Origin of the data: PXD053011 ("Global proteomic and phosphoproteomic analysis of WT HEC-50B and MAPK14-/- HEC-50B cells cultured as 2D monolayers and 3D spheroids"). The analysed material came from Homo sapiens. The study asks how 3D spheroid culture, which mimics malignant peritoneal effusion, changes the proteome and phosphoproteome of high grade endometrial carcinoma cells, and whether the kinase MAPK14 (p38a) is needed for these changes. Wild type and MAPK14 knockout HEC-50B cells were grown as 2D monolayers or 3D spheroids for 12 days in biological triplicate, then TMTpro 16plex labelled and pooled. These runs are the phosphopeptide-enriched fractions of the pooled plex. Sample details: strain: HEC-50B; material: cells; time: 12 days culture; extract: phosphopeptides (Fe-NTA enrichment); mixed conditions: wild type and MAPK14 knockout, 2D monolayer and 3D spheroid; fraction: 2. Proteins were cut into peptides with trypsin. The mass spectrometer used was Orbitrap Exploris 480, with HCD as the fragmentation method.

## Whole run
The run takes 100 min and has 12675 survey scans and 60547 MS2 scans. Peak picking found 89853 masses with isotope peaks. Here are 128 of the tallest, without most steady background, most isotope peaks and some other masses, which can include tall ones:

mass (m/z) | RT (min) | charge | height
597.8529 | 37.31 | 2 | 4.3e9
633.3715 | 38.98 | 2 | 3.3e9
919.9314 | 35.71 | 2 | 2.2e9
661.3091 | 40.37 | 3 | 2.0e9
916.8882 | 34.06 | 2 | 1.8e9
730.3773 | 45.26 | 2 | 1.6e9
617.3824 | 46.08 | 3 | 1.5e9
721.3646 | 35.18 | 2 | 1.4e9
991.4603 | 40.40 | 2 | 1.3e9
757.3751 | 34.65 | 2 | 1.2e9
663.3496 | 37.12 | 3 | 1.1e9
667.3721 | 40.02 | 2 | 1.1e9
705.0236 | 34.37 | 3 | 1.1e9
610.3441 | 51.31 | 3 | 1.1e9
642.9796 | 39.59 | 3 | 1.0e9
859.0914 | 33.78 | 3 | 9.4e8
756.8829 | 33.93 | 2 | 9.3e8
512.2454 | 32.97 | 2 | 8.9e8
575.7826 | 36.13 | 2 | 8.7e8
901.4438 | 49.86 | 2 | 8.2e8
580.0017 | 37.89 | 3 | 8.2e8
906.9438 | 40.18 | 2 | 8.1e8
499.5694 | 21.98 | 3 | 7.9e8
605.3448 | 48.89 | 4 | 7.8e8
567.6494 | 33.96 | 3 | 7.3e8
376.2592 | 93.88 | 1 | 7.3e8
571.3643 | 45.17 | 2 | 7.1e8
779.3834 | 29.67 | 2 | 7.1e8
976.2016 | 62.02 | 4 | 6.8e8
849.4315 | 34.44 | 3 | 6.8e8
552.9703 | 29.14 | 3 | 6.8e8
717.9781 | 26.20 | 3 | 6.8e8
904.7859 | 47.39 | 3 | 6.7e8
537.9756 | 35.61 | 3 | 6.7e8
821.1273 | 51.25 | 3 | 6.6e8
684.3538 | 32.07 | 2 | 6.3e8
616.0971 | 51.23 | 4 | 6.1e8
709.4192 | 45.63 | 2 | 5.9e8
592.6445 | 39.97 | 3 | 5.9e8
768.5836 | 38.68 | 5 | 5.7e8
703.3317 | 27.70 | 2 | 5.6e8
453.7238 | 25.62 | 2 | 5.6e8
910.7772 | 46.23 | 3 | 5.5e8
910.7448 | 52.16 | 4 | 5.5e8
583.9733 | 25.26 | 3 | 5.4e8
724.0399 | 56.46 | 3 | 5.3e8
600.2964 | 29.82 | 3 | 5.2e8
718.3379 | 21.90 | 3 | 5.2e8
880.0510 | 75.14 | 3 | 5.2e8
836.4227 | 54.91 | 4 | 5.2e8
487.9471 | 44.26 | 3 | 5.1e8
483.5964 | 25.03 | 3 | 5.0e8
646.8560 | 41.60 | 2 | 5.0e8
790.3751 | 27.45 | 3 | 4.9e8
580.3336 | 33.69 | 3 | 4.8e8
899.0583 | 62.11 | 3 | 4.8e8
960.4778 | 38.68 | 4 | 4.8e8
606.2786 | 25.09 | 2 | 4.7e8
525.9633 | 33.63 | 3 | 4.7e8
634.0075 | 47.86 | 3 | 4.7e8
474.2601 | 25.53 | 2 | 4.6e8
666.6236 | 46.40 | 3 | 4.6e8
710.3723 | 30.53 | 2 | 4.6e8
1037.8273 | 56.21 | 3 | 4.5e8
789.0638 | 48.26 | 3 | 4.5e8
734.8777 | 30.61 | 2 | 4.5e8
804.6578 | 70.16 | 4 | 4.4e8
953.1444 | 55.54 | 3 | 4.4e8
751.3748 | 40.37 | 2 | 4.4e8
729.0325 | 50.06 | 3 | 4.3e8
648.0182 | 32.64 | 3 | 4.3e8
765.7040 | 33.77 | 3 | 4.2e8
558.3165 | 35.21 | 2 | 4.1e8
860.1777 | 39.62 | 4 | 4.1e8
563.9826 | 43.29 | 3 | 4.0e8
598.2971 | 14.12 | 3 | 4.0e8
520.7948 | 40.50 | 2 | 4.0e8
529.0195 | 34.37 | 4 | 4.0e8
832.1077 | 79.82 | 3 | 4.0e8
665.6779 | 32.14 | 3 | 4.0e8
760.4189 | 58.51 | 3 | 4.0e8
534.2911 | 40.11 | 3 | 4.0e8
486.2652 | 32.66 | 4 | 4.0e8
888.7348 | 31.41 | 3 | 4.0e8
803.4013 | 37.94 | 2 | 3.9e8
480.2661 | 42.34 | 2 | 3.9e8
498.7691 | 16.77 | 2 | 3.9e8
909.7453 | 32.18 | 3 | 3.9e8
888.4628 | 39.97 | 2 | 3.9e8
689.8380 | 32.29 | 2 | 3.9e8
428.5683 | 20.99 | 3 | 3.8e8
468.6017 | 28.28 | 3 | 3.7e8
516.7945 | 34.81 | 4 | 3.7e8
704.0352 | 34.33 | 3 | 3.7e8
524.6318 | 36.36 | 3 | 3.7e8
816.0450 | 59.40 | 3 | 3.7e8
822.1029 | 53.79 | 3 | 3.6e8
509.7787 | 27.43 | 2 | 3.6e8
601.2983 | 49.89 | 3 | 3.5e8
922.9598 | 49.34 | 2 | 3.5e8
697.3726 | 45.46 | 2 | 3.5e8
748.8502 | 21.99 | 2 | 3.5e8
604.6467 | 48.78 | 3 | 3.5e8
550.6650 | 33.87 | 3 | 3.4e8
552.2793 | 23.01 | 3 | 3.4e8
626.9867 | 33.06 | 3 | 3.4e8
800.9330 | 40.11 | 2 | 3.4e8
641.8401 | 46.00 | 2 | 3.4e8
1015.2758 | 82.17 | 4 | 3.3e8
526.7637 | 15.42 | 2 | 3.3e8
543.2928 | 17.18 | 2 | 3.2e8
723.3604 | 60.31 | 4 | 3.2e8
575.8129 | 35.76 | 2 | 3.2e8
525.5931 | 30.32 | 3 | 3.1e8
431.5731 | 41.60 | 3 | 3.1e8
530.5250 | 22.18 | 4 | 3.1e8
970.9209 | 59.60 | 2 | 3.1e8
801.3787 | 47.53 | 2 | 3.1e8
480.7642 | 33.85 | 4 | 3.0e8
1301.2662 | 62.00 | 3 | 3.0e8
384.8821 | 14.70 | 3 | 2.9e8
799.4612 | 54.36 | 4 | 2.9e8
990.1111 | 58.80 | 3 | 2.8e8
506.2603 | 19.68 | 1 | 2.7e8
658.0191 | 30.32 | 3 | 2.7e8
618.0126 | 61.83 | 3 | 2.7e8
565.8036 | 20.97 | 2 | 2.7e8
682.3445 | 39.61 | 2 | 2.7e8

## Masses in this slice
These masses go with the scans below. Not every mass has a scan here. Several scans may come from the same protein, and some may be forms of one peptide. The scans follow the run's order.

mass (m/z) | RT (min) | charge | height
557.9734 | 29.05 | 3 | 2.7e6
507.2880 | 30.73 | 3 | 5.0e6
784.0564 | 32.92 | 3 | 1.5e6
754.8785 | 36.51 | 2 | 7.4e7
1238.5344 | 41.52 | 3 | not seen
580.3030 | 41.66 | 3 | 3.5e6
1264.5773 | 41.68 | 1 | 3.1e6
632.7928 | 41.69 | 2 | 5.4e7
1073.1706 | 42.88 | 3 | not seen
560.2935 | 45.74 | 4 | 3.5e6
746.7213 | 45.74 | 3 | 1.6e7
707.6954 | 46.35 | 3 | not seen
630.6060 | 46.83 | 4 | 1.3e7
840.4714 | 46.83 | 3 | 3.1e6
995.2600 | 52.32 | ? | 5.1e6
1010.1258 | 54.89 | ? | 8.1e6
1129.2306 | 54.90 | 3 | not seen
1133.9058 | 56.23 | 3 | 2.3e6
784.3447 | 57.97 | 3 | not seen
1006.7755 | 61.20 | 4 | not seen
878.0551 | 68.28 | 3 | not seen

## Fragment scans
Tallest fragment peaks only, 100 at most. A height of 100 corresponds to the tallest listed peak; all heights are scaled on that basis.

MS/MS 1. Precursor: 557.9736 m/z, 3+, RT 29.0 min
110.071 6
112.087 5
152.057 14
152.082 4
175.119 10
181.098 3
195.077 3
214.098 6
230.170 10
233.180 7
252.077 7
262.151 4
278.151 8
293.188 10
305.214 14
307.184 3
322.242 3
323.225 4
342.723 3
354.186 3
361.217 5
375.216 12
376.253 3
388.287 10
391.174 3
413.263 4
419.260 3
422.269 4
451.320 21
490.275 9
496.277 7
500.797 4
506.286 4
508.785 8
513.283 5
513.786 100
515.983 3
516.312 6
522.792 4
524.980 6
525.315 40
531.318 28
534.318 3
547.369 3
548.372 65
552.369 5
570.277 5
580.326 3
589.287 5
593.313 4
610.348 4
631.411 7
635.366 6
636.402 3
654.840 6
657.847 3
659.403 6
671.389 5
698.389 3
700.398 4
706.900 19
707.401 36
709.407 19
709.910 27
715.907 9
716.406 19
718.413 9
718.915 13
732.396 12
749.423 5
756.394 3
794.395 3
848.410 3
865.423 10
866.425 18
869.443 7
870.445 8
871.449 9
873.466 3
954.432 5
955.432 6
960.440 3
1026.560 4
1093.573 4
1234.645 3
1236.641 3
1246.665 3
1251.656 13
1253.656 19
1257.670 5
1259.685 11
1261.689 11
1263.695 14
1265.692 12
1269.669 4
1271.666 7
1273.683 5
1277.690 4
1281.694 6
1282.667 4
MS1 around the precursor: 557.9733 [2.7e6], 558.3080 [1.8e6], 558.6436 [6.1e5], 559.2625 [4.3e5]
Marked peaks: Imm-R-NH3 = 112.09; whole tag = 305.21; b5^2+ = 375.22; y5-H3PO4^2+ = 413.26; y1 = 451.32; b3 = 506.29; b8-H3PO4^2+ = 513.79; precursor-H3PO4^3+ = 525.32; y2 = 548.37; y3-H3PO4 = 631.41; b5-NH3 = 732.40; b5 = 749.42; b8-H3PO4 = 1026.56
Candidate: (+304.21)-GSGSRPPT(+79.97)PK(+304.21) - 99%

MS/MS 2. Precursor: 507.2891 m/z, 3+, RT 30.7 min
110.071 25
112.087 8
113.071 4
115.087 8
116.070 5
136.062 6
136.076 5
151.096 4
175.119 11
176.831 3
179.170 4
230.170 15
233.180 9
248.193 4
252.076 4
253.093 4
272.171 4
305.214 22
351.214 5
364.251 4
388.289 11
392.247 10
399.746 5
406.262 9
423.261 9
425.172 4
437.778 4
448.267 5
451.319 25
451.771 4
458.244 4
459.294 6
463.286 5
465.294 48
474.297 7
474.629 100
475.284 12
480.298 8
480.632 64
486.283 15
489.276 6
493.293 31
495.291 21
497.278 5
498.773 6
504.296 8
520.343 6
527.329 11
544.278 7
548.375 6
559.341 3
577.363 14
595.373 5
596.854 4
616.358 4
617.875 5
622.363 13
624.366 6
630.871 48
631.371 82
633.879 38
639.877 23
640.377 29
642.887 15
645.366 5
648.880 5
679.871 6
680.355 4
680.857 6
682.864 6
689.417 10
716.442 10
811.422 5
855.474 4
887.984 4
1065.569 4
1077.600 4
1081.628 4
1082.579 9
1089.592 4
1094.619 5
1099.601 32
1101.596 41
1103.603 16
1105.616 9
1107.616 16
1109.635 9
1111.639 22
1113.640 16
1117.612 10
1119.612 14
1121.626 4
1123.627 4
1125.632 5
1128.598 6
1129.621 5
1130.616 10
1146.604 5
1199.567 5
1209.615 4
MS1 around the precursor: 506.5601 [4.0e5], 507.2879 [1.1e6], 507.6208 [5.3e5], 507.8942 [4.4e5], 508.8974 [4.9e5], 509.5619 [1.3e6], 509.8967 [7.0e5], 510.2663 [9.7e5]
Marked peaks: Imm-R-NH3 = 112.09; whole tag = 305.21; b1 = 406.26; b5^2+ = 423.26; y1 = 451.32; b6^2+ = 451.77; a2 = 465.29; precursor-H3PO4^3+ = 474.63; b2-H2O = 475.28; b7-H3PO4^2+ = 486.28; b2 = 493.29; y2-H3PO4 = 520.34; y3-H3PO4 = 577.36; b4 = 689.42
Candidate: (+304.21)-TSPVRGS(+79.97)K(+304.21) - 85%; else something unlisted - 15%

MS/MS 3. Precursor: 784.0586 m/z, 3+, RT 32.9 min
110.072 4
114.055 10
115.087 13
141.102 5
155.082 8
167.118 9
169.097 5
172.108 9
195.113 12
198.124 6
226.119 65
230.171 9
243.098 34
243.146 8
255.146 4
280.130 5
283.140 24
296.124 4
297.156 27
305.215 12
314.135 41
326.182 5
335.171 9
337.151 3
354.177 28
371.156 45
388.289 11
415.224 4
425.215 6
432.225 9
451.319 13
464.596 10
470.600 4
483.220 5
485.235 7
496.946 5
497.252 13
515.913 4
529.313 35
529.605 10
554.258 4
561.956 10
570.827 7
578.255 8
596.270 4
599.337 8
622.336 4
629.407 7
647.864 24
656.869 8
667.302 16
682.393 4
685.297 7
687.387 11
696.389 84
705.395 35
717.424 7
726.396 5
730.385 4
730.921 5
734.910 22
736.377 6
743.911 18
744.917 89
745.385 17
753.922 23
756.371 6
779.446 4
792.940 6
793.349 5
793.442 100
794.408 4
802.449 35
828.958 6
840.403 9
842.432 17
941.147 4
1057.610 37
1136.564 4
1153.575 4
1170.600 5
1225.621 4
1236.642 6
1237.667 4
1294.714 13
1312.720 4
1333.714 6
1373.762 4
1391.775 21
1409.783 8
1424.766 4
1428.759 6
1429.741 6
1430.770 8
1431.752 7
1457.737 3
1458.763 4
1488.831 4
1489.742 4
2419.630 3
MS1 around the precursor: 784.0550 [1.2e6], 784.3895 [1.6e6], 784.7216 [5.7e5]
Marked peaks: Imm-H = 110.07; b1 = 114.06; internal-AP-CO = 141.10; internal-GP = 155.08; internal-PP-CO = 167.12; internal-AP = 169.10; internal-PP = 195.11; internal-PQ-CO = 198.12; internal-PQ = 226.12; b2 = 243.10; internal-GPQ = 283.14; b3-H2O = 296.12; internal-PQA = 297.16; whole tag = 305.22; b3 = 314.14; internal-AGPQ = 354.18; b4 = 371.16; y1 = 451.32; y6^2+ = 529.31; y7-H3PO4^2+ = 570.83; b6-H2O = 578.26; b6 = 596.27; y8-H3PO4^2+ = 599.34; y9-H3PO4^2+ = 647.86; b7 = 667.30; y10-H3PO4^2+ = 696.39; y3 = 717.42; y10-H2O^2+ = 736.38; y11-H3PO4^2+ = 744.92; y10^2+ = 745.39; y12-H3PO4^2+ = 793.44; y13-H3PO4^2+ = 828.96; y12^2+ = 842.43; y6 = 1057.61; y9-H3PO4 = 1294.71; y10-H3PO4 = 1391.78; y11-H3PO4 = 1488.83; y10 = 1489.74
Candidate: (+42.01)-AEAGPQAPPPPGT(+79.97)PSRHEK(+304.21) - 99%

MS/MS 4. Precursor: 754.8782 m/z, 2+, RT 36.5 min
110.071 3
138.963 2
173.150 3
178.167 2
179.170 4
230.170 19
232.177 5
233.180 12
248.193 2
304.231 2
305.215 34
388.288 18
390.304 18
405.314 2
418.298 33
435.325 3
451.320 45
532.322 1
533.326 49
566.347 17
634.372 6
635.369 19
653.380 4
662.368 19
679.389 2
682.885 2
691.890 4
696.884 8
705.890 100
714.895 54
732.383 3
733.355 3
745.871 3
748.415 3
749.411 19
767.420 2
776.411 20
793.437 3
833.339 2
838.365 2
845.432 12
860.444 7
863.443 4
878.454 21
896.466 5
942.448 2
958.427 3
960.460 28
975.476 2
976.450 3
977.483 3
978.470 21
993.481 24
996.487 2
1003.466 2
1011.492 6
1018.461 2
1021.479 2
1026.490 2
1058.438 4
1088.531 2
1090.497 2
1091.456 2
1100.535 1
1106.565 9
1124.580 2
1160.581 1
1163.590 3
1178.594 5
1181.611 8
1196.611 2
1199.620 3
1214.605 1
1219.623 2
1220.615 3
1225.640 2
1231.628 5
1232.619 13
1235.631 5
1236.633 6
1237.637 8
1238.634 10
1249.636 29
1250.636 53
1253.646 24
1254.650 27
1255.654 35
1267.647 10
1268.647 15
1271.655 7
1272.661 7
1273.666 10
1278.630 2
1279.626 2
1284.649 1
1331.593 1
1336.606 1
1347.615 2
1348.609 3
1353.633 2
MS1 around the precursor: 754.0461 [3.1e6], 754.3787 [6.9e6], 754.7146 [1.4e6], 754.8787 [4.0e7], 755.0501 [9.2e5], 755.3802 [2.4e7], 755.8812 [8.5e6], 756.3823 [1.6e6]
Marked peaks: whole tag = 305.22; a1 = 390.30; b1 = 418.30; y1 = 451.32; b2 = 533.33; y2 = 566.35; a3 = 634.37; y3-H3PO4 = 635.37; b3 = 662.37; precursor-H3PO4^2+ = 705.89; precursor-H2O^2+ = 745.87; a4 = 748.42; y4-H3PO4 = 749.41; b4 = 776.41; b5-H3PO4 = 845.43; y5-H3PO4 = 878.45; y5-H2O = 958.43; b6-H3PO4 = 960.46; y6-H3PO4 = 993.48; b6 = 1058.44; y6 = 1091.46
Candidate: (+304.21)-IDENS(+79.97)DK(+304.21) - 99%

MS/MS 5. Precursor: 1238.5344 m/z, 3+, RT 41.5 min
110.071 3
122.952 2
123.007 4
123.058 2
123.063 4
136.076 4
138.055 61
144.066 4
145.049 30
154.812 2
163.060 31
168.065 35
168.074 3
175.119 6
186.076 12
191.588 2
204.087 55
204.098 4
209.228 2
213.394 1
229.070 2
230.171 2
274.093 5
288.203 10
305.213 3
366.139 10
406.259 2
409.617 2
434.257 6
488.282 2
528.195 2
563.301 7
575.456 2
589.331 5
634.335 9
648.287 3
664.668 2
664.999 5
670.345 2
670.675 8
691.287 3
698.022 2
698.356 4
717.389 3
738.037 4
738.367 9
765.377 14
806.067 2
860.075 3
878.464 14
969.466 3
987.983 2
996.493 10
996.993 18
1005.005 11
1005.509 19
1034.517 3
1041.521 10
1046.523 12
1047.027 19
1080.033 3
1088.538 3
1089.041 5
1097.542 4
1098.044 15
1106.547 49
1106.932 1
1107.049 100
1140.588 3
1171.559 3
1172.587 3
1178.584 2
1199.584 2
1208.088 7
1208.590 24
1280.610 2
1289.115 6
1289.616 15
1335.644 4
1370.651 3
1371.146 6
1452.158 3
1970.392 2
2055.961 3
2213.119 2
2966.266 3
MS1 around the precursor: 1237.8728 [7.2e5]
Marked peaks: Imm-H = 110.07; Imm-Y = 136.08; HexNAc fragment = 138.06; HexNAc fragment = 144.07; HexNAc-2H2O = 168.07; y1 = 175.12; HexNAc-H2O = 186.08; HexNAc = 204.09; y2 = 288.20; whole tag = 305.21; HexHexNAc = 366.14; a1 = 406.26; b1 = 434.26; y4 = 488.28; Hex2HexNAc = 528.20; b2 = 563.30; y5 = 589.33; b3 = 634.34; Y0^3+ = 670.35; y6 = 717.39; Y1^3+ = 738.04; Y1^3+ M+1 = 738.37; b4 = 765.38; b5 = 878.46; Y0^2+ = 1005.01; Y0^2+ M+1 = 1005.51; b6 = 1041.52; Y1^2+ = 1106.55; Y1^2+ M+1 = 1107.05; b7 = 1178.58; Y2^2+ = 1208.09; Y3^2+ = 1289.12; Y3^2+ M+1 = 1289.62
Candidate: (+304.21)-EEAMLYHNQTAELR with an N-glycan of about 1703 Da, composition not settled, taking the precursor as the M+2 isotope peak - 90%

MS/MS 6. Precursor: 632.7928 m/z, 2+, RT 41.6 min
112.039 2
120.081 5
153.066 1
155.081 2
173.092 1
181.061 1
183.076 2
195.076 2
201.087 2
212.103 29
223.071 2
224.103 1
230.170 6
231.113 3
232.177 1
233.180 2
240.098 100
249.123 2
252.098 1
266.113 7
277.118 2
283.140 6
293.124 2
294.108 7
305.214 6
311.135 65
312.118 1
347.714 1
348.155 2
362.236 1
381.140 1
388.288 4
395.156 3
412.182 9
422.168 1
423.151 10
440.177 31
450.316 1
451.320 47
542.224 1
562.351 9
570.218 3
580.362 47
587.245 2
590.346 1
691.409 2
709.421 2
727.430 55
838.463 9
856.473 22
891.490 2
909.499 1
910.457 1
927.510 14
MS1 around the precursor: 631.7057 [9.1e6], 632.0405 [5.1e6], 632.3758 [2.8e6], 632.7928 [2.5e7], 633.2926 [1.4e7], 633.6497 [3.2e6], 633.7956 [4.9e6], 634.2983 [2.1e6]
Marked peaks: Imm-F = 120.08; internal-AE-CO = 173.09; internal-AE-H2O = 183.08; internal-AE = 201.09; b2-H3PO4 = 240.10; internal-EF-CO = 249.12; internal-EF = 277.12; whole tag = 305.21; b3-H3PO4 = 311.14; internal-AEF = 348.16; b4-H3PO4 = 440.18; y1 = 451.32; y2-H2O = 562.35; y2 = 580.36; b5-H3PO4 = 587.25; y3-H2O = 709.42; y3 = 727.43; y4-H2O = 838.46; y4 = 856.47; y5-H2O = 909.50; y5 = 927.51
Candidate: (+42.01)-S(+79.97)QAEFEK(+304.21) - 99%

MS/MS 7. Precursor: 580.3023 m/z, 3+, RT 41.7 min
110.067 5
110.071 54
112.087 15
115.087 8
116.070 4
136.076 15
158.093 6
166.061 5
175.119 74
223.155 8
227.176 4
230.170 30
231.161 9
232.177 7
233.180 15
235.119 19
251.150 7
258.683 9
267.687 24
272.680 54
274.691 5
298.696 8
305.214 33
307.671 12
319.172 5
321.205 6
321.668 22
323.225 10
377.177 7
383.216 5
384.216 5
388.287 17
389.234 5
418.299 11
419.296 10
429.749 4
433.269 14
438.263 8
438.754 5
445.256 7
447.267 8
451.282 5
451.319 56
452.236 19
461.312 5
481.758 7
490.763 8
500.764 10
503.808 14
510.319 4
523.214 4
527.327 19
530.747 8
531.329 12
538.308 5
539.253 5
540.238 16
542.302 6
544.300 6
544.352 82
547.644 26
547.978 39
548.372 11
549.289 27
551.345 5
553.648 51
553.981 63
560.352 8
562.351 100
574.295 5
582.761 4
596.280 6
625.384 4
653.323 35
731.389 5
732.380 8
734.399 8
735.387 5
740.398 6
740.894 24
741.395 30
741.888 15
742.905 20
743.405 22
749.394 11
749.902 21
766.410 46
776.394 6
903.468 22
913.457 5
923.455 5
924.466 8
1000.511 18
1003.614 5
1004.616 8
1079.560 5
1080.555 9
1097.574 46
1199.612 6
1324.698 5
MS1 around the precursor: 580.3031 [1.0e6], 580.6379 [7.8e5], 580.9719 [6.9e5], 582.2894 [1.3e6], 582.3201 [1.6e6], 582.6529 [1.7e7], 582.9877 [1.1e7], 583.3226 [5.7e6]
Marked peaks: Imm-H = 110.07; Imm-R-NH3 = 112.09; Imm-Y = 136.08; y1-NH3 = 158.09; y1 = 175.12; b1^2+ = 231.16; b2-H3PO4^2+ = 272.68; whole tag = 305.21; b3-H3PO4^2+ = 321.21; b2^2+ = 321.67; y3 = 377.18; b5-H3PO4^2+ = 438.26; internal-PPHL = 445.26; y7^2+ = 452.24; b1 = 461.31; y8^2+ = 500.76; y4-NH3 = 523.21; y4 = 540.24; b2-H3PO4 = 544.35; precursor-H3PO4^3+ = 547.64; precursor-H3PO4^3+ M+1 = 547.98; y9^2+ = 549.29; b7-H3PO4^2+ = 551.35; precursor-H2O^3+ = 574.30; y5 = 653.32; y6 = 766.41; y7 = 903.47; y8 = 1000.51; y9-H2O = 1079.56; y9-NH3 = 1080.56; y9 = 1097.57
Candidate: (+304.21)-RT(+79.97)PPHLLYSDR - 99%

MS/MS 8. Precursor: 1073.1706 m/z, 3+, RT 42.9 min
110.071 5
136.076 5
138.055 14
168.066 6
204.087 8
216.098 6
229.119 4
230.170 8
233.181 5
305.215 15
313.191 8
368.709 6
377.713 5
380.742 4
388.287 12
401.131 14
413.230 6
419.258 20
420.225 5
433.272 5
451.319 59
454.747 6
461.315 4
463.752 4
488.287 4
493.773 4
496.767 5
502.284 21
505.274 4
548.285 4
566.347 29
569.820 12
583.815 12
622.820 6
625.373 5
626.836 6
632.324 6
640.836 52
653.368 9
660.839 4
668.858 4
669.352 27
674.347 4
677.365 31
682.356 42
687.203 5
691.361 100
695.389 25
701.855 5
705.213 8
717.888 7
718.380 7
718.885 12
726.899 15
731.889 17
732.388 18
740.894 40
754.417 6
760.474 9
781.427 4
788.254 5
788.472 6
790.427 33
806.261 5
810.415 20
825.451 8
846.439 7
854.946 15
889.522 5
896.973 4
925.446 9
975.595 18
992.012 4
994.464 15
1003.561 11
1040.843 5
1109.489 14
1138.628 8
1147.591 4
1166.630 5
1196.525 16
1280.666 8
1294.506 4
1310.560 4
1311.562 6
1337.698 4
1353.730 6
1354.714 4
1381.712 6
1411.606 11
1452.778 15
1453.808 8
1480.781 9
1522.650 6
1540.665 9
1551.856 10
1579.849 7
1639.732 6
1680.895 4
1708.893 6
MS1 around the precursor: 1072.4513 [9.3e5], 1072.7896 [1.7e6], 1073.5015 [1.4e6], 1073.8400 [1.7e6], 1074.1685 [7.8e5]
Marked peaks: Imm-Y = 136.08; internal-TN = 216.10; internal-VE = 229.12; whole tag = 305.22; y1 = 451.32; b1 = 461.32; b6-NH3^2+ = 493.77; b6^2+ = 502.28; y2 = 566.35; b7^2+ = 583.82; b8-NH3^2+ = 632.32; b8^2+ = 640.84; b9-H2O^2+ = 682.36; b9^2+ = 691.36; y3 = 695.39; b10-H2O^2+ = 731.89; b10-NH3^2+ = 732.39; b10^2+ = 740.89; a4 = 760.47; b11-H2O^2+ = 781.43; b4 = 788.47; b11^2+ = 790.43; y4 = 810.42; b12-NH3^2+ = 846.44; b12^2+ = 854.95; b5 = 889.52; y5 = 925.45; y6-H3PO4 = 994.46; b6 = 1003.56; y7-H3PO4 = 1109.49; a7 = 1138.63; b7 = 1166.63; y8-H3PO4 = 1196.53; b8 = 1280.67; y8 = 1294.51; y9-H3PO4 = 1310.56; y9-H3PO4 M+1 = 1311.56; b9 = 1381.71; y10-H3PO4 = 1411.61; a10 = 1452.78; b10 = 1480.78; y11-H3PO4 = 1540.67; a11 = 1551.86; b11 = 1579.85; y12-H3PO4 = 1639.73; a12 = 1680.90; b12 = 1708.89
Candidate: (+304.21)-RNNVTNYNTVVETNSDS(+79.97)DDEDK(+304.21) - 90%

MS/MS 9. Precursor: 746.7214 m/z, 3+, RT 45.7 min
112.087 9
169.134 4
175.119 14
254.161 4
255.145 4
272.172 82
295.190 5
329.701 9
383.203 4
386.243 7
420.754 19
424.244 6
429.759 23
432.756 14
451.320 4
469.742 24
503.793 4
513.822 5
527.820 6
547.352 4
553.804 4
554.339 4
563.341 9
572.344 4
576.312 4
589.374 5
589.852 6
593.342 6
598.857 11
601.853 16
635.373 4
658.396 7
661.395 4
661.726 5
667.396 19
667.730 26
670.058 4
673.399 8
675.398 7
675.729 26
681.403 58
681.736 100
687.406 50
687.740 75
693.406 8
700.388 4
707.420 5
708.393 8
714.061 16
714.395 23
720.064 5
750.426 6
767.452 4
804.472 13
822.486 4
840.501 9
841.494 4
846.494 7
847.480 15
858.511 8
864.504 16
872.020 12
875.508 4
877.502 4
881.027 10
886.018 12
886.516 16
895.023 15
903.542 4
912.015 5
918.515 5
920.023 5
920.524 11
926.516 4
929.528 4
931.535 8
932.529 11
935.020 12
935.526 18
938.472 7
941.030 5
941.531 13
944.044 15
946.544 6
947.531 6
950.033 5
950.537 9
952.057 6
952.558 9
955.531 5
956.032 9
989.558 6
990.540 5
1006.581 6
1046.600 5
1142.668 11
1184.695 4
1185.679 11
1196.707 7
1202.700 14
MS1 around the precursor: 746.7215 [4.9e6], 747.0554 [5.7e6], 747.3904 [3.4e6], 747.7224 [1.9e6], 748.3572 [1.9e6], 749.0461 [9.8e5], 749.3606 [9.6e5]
Marked peaks: Imm-R-NH3 = 112.09; y1 = 175.12; y2-H2O = 254.16; y2-NH3 = 255.15; y2 = 272.17; b2^2+ = 295.19; b3-H3PO4^2+ = 329.70; y3-H2O = 383.20; b4-H3PO4^2+ = 386.24; y7-NH3^2+ = 424.24; y7^2+ = 432.76; b5-H3PO4^2+ = 469.74; y9^2+ = 503.79; b2-NH3 = 572.34; b2 = 589.37; y11-NH3^2+ = 593.34; y11^2+ = 601.85; b3-H3PO4 = 658.40; precursor-H3PO4^3+ = 714.06; precursor-H3PO4^3+ M+1 = 714.40; y6-NH3 = 750.43; y6 = 767.45; y7-H2O = 846.49; y7-NH3 = 847.48; y7 = 864.50; y8-NH3 = 918.52; b5-H3PO4 = 938.47; y9-NH3 = 989.56; y9 = 1006.58; y11-H2O = 1184.70; y11-NH3 = 1185.68; y11 = 1202.70
Candidate: (+304.21)-QRS(+79.97)LS(+79.97)PVAAPPLREPR - 99%

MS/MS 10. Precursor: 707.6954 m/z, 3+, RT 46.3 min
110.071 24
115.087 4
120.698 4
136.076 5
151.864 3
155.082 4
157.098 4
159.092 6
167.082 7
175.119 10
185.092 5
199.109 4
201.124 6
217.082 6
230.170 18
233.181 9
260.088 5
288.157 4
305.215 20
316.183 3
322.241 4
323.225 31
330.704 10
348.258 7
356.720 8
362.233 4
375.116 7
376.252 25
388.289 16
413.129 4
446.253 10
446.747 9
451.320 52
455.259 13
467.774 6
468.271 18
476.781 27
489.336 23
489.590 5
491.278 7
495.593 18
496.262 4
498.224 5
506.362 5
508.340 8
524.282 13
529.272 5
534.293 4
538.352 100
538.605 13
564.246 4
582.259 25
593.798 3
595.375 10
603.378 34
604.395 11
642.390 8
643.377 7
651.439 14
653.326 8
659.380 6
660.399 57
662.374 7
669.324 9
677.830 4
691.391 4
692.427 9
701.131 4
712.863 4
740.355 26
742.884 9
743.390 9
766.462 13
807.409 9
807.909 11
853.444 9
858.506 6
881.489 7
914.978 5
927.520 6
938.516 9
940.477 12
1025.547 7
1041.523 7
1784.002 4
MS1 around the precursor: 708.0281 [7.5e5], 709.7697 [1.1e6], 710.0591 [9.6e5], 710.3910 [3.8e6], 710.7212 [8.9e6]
Marked peaks: internal-SGD = 260.09; whole tag = 305.22; a1 = 348.26; internal-SGDD = 375.12; b1 = 376.25; y1 = 451.32; b2 = 489.34; y2 = 538.35; b3 = 603.38; b4-H2O = 642.39; b4-NH3 = 643.38; y3 = 651.44; b4 = 660.40; y4 = 766.46; b6 = 858.51; y5 = 881.49; b7-H3PO4 = 927.52; y6 = 938.52; y7 = 1025.55
Candidate: (+304.21)-AINGPTS(+79.97)ASGDDISK(+304.21) - 85%; else (+304.21)-AINGPT(+79.97)SASGDDISK(+304.21) - 10%

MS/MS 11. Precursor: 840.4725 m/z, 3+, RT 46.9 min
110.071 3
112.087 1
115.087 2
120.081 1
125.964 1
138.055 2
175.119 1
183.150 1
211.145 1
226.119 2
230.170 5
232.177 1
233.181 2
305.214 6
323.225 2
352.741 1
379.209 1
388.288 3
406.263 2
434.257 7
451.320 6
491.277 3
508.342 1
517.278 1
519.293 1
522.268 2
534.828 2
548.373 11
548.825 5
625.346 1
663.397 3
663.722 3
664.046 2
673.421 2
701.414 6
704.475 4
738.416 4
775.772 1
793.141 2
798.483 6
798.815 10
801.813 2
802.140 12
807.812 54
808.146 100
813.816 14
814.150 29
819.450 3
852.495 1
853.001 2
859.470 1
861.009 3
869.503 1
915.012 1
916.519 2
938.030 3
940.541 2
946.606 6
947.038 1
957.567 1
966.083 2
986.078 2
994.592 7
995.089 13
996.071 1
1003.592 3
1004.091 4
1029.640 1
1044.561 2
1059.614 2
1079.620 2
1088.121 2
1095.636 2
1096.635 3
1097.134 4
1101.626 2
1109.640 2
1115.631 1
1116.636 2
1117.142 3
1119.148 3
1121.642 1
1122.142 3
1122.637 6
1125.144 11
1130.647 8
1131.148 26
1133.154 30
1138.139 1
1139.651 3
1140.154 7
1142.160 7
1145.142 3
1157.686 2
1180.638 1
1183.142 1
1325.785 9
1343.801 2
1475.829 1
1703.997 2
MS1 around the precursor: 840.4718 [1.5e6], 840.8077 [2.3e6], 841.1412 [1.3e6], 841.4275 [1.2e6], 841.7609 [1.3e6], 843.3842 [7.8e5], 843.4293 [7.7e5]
Marked peaks: Imm-R-NH3 = 112.09; internal-PAG = 226.12; whole tag = 305.21; y3^2+ = 352.74; a1 = 406.26; b1 = 434.26; y1 = 451.32; b2 = 491.28; y2 = 548.37; b8^2+ = 548.83; y10-H3PO4^2+ = 663.40; a4 = 673.42; b4 = 701.41; y3 = 704.48; b13-H3PO4^2+ = 738.42; precursor-H3PO4^3+ = 807.81; precursor-H3PO4^3+ M+1 = 808.15; y14-H3PO4^2+ = 861.01; b6 = 869.50; b7 = 940.54; y5 = 946.61; y16-H3PO4^2+ = 966.08; y17-H3PO4^2+ = 994.59; y17-H3PO4^2+ M+1 = 995.09; y6-H3PO4 = 1029.64; b8-NH3 = 1079.62; b8 = 1096.64; y8-H3PO4 = 1157.69; y7-H2O = 1180.64; y10-H3PO4 = 1325.79; b13-H3PO4 = 1475.83
Candidate: (+304.21)-EGPLPAARPAGAT(+79.97)LERPK(+304.21) - 99%

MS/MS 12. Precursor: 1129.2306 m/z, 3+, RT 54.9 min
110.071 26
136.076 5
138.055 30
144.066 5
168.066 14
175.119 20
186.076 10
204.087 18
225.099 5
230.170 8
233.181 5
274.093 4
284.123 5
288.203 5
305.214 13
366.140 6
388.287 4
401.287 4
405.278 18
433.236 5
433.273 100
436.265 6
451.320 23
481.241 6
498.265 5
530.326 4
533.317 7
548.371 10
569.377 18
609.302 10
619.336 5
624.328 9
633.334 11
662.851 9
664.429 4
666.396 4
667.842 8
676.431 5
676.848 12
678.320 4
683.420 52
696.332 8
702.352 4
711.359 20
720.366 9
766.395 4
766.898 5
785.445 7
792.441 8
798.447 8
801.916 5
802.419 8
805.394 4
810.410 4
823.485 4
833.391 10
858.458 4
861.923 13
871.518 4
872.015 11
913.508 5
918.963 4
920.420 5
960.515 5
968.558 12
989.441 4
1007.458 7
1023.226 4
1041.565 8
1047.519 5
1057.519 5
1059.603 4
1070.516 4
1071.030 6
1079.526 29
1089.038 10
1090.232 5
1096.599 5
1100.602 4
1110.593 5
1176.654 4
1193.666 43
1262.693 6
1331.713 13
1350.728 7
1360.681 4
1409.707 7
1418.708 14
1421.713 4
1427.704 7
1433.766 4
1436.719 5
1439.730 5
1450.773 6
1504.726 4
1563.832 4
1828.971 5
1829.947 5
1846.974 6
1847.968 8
Marked peaks: Imm-H = 110.07; y1 = 175.12; internal-SH = 225.10; internal-PGE = 284.12; y2 = 288.20; whole tag = 305.21; y3 = 401.29; a1 = 405.28; b1 = 433.27; internal-PPGTQ = 481.24; b2 = 530.33; y5 = 569.38; internal-PPGTQQ = 609.30; b9-H2O^2+ = 624.33; b9^2+ = 633.33; b4-H2O = 666.40; b10-H2O^2+ = 667.84; b10^2+ = 676.85; y6 = 683.42; b11-H2O^2+ = 711.36; b11^2+ = 720.37; b5 = 785.45; y7 = 798.45; b14^2+ = 861.92; b6 = 913.51; y9 = 968.56; b7 = 1041.57; b8-H2O = 1110.59; y11 = 1193.67; y12-H3PO4 = 1262.69; b11-H2O = 1421.71; b11 = 1439.73; y14-H3PO4 = 1450.77; y18-H3PO4 = 1846.97; y18-H3PO4 M+1 = 1847.97
Candidate: (+304.21)-QPPGTQQSHSSPGEITSS(+79.97)PQGLDNPALLR picked at isotope +2 - 95%

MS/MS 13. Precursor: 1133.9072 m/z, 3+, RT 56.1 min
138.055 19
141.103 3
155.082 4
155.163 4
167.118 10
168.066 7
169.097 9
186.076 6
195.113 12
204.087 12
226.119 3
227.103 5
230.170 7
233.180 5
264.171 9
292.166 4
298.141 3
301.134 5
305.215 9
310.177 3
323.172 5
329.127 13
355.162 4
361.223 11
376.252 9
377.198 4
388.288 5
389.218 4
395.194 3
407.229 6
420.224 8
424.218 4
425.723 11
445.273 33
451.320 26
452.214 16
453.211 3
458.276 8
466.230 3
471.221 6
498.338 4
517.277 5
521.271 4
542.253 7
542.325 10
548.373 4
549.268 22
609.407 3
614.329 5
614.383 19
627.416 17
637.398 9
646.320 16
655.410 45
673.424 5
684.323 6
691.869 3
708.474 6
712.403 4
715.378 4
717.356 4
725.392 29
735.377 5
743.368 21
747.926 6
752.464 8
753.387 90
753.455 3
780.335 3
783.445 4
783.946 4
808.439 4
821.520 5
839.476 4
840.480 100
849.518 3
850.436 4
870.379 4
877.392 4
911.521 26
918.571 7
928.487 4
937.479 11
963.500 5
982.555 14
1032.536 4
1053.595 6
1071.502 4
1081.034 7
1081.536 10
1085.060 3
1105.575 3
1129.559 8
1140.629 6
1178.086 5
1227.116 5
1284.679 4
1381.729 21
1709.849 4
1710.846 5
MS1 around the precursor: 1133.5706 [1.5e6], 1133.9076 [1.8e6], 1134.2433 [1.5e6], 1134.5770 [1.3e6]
Marked peaks: internal-PA-CO = 141.10; internal-PG = 155.08; internal-PP-CO = 167.12; internal-PA = 169.10; internal-PP = 195.11; internal-PGA = 226.12; internal-EP = 227.10; internal-PPP = 292.17; internal-AEP = 298.14; whole tag = 305.22; internal-PPGA = 323.17; internal-PAC(+57.02) = 329.13; internal-PGAE = 355.16; b1 = 376.25; internal-PPPP = 389.22; internal-PPPGA = 420.22; b2-H3PO4 = 445.27; y1 = 451.32; internal-PPGAE = 452.21; internal-PGSSAA = 471.22; internal-PPPPGA = 517.28; b3-H3PO4 = 542.33; internal-PPPGAE = 549.27; y9^2+ = 614.33; y2 = 614.38; b4-H3PO4 = 655.41; a4 = 725.39; b4-H2O = 735.38; b5-H3PO4 = 752.46; b4 = 753.39; y4 = 840.48; b6-H3PO4 = 849.52; b5 = 850.44; y5 = 911.52; y6 = 982.56; y7 = 1053.60; y19^2+ = 1081.03; y19^2+ M+1 = 1081.54; y20^2+ = 1129.56; y8 = 1140.63; y21^2+ = 1178.09; y10 = 1284.68; y11 = 1381.73; y14 = 1709.85; y14 M+1 = 1710.85
Candidate: (+304.21)-AS(+79.97)PLPPPPPPPGAEPAC(+57.02)PGSSAAAPEYK(+304.21) picked at isotope +1 - 99%

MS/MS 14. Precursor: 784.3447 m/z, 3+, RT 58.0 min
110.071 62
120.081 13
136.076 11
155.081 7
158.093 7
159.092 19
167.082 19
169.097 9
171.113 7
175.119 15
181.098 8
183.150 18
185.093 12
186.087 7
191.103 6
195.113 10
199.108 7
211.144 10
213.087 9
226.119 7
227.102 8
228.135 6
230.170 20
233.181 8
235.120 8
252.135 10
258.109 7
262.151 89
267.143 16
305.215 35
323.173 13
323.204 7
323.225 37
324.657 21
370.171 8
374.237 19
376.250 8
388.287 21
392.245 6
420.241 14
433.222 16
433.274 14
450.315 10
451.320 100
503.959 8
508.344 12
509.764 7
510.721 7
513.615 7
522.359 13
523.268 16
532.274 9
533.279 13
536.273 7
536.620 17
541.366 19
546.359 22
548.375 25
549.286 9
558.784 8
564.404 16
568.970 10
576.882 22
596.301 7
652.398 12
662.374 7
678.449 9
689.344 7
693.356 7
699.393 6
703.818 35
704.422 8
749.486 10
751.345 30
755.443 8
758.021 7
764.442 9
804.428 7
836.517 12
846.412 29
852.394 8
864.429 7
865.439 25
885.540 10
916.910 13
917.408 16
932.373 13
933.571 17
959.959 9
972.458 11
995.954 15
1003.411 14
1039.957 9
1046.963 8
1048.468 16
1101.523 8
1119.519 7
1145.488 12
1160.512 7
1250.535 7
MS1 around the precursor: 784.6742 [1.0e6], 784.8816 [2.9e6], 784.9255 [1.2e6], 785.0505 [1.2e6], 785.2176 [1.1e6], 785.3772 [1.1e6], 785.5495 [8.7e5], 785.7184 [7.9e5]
Marked peaks: y1-NH3 = 158.09; Imm-W = 159.09; y1 = 175.12; internal-AGE = 258.11; y2 = 262.15; y4^2+ = 267.14; whole tag = 305.22; y5^2+ = 324.66; a1 = 392.25; b1 = 420.24; y9^2+ = 510.72; y4 = 533.28; b2 = 549.29; b3 = 662.37; y12^2+ = 703.82; precursor-H3PO4^3+ = 751.35; b5-H3PO4 = 846.41; y16-H3PO4^2+ = 916.91; y16-H3PO4^2+ M+1 = 917.41; y8-NH3 = 932.37; b15-H3PO4^2+ = 995.95; y9-NH3 = 1003.41; b7-H3PO4 = 1119.52
Candidate: (+304.21)-DELS(+79.97)DWSLAGEDDRDSR picked at isotope +1 - 95%

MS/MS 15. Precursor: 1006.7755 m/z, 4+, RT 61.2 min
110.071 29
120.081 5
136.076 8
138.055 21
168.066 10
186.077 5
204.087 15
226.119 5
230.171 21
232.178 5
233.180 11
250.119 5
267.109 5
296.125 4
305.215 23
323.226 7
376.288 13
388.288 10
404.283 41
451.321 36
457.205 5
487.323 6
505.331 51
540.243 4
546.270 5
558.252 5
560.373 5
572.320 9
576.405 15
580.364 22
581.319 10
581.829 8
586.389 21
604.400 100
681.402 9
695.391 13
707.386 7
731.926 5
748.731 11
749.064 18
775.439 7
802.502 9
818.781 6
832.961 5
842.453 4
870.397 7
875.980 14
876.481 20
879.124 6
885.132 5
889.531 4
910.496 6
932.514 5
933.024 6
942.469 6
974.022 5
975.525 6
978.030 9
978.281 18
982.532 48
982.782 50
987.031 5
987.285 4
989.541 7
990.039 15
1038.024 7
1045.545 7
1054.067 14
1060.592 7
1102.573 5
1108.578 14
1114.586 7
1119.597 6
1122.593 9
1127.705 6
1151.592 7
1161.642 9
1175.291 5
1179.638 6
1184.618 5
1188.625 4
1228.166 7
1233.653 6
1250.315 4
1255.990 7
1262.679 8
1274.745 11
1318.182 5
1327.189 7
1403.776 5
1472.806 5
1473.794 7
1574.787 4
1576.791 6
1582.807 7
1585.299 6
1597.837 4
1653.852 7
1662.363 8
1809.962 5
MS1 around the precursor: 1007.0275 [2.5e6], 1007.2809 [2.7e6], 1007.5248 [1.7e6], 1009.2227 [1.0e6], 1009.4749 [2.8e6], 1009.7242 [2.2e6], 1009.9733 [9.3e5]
Marked peaks: Imm-H = 110.07; Imm-F = 120.08; internal-HE = 267.11; whole tag = 305.22; a1 = 376.29; b1 = 404.28; y1 = 451.32; internal-PTSGN = 457.21; b2-H2O = 487.32; b2 = 505.33; internal-PTSGNT = 558.25; a3 = 576.41; y2 = 580.36; b3-H2O = 586.39; b3 = 604.40; y6^2+ = 681.40; y3 = 695.39; y7^2+ = 731.93; y14^3+ = 748.73; y14^3+ M+1 = 749.06; y8^2+ = 775.44; b5 = 802.50; y16^3+ = 818.78; y10^2+ = 875.98; y10^2+ M+1 = 876.48; b6 = 889.53; b15-H3PO4^2+ = 910.50; y11^2+ = 932.51; y11^2+ M+1 = 933.02; y12^2+ = 989.54; y12^2+ M+1 = 990.04; y13-NH3^2+ = 1045.55; y13^2+ = 1054.07; b8 = 1060.59; y14^2+ = 1122.59; y4 = 1127.71; b9 = 1161.64; b10 = 1274.75; b11 = 1403.78; b12-H3PO4 = 1472.81
Candidate: (+304.21)-VTVPTSGNTIES(+79.97)PLHENISNSTSFK(+304.21)DEK(+304.21) - 98%

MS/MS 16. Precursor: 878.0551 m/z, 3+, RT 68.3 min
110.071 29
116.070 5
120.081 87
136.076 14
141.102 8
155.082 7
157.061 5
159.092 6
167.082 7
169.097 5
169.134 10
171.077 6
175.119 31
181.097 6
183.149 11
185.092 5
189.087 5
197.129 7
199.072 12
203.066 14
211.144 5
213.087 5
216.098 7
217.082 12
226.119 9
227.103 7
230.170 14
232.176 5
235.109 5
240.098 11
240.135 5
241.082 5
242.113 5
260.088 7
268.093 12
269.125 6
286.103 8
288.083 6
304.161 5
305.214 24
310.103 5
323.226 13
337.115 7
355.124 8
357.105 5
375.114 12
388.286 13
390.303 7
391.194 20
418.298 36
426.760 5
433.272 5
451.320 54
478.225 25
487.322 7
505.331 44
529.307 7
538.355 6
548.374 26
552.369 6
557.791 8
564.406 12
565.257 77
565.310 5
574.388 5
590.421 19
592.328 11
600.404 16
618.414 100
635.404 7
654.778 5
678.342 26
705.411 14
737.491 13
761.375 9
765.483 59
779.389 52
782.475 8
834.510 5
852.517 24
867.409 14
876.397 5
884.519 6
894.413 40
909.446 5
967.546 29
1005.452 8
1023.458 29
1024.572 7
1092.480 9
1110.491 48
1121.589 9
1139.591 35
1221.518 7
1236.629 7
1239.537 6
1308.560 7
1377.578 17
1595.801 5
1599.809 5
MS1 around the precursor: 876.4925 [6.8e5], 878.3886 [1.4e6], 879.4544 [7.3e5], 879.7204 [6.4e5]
Marked peaks: Imm-F = 120.08; y1 = 175.12; internal-ES-CO = 189.09; internal-ES-H2O = 199.07; internal-SD = 203.07; internal-ES = 217.08; internal-FS = 235.11; internal-SDG = 260.09; internal-DGD = 288.08; y2 = 304.16; whole tag = 305.21; internal-SDGD = 375.11; a1 = 390.30; y3 = 391.19; b1 = 418.30; y4 = 478.23; b2-H2O = 487.32; b2 = 505.33; y5 = 565.26; a3 = 590.42; b3-H2O = 600.40; b3 = 618.41; y12-H3PO4^2+ = 654.78; y6 = 678.34; a4 = 737.49; y7-H2O = 761.38; b4 = 765.48; y7 = 779.39; b5-H2O = 834.51; b5 = 852.52; y8 = 894.41; b6 = 967.55; y9-H2O = 1005.45; y9 = 1023.46; b7 = 1024.57; y10-H2O = 1092.48; y10 = 1110.49; b8-H2O = 1121.59; b8 = 1139.59; y11-H2O = 1221.52; y11 = 1239.54; y12-H3PO4 = 1308.56
Candidate: (+304.21)-LSLFSDGDSS(+79.97)ESEDTLSSSER - 75%; else (+304.21)-LSLFSDGDS(+79.97)SESEDTLSSSER - 20%

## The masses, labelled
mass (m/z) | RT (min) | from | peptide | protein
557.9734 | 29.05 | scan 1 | (+304.21)-GSGSRPPT(+79.97)PK(+304.21) | VRK3
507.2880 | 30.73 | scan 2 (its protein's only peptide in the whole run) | (+304.21)-TSPVRGS(+79.97)K(+304.21) | PNPLA6 (rests on one peptide)
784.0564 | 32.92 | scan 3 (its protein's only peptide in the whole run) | (+42.01)-AEAGPQAPPPPGT(+79.97)PSRHEK(+304.21) | E2F4 (rests on one peptide)
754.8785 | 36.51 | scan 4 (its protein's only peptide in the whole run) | (+304.21)-IDENS(+79.97)DK(+304.21) | FNBP4 (rests on one peptide)
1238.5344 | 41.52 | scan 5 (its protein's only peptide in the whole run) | (+304.21)-EEAMLYHNQTAELR, glycosylated (about 1703 Da of glycan, composition uncertain), taking the precursor as the M+2 isotope peak | P3H4 (rests on one peptide)
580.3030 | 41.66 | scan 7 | (+304.21)-RT(+79.97)PPHLLYSDR | RBM15B
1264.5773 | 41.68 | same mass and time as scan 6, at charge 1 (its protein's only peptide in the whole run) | (+42.01)-S(+79.97)QAEFEK(+304.21) | DBI (rests on one peptide)
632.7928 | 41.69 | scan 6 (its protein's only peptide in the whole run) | (+42.01)-S(+79.97)QAEFEK(+304.21) | DBI (rests on one peptide)
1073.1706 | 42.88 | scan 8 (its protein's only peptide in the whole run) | (+304.21)-RNNVTNYNTVVETNSDS(+79.97)DDEDK(+304.21) | ZEB1 (rests on one peptide)
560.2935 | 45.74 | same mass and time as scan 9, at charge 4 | (+304.21)-QRS(+79.97)LS(+79.97)PVAAPPLREPR | RBM15B
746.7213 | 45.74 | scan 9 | (+304.21)-QRS(+79.97)LS(+79.97)PVAAPPLREPR | RBM15B
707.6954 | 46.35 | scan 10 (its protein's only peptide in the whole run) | (+304.21)-AINGPTS(+79.97)ASGDDISK(+304.21) (site uncertain) | FXR1 (rests on one peptide)
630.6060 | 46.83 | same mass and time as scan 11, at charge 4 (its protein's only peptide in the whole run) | (+304.21)-EGPLPAARPAGAT(+79.97)LERPK(+304.21) | ERBB2 (rests on one peptide)
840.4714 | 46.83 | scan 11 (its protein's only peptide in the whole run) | (+304.21)-EGPLPAARPAGAT(+79.97)LERPK(+304.21) | ERBB2 (rests on one peptide)
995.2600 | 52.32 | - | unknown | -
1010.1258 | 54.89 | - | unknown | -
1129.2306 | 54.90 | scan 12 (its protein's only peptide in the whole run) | (+304.21)-QPPGTQQSHSSPGEITSS(+79.97)PQGLDNPALLR picked at isotope +2 | DDI2 (rests on one peptide)
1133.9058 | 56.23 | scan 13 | (+304.21)-AS(+79.97)PLPPPPPPPGAEPAC(+57.02)PGSSAAAPEYK(+304.21) picked at isotope +1 | RBM15B
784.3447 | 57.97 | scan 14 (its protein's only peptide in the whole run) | (+304.21)-DELS(+79.97)DWSLAGEDDRDSR picked at isotope +1 | FXR1 (rests on one peptide)
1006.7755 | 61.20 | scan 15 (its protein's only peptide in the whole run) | (+304.21)-VTVPTSGNTIES(+79.97)PLHENISNSTSFK(+304.21)DEK(+304.21) | AGGF1 (rests on one peptide)
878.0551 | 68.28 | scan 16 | (+304.21)-LSLFSDGDSS(+79.97)ESEDTLSSSER (site uncertain) | VRK3

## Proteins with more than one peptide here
- Scans 1 and 16: 2 peptides of Serine/threonine-protein kinase VRK3 (VRK3, Q8IV63). These scans cover residues 74-94 and 97-106 of its 474 residues.
- Scans 7, 9 and 13: 3 peptides of Putative RNA-binding protein 15B (RBM15B, Q8NDT2). These scans cover residues 112-139, 263-278 and 531-541 of its 890 residues.
- Scans 10 and 14: 2 peptides of RNA-binding protein FXR1 (FXR1, P51114). These scans cover residues 417-433 and 579-593 of its 621 residues.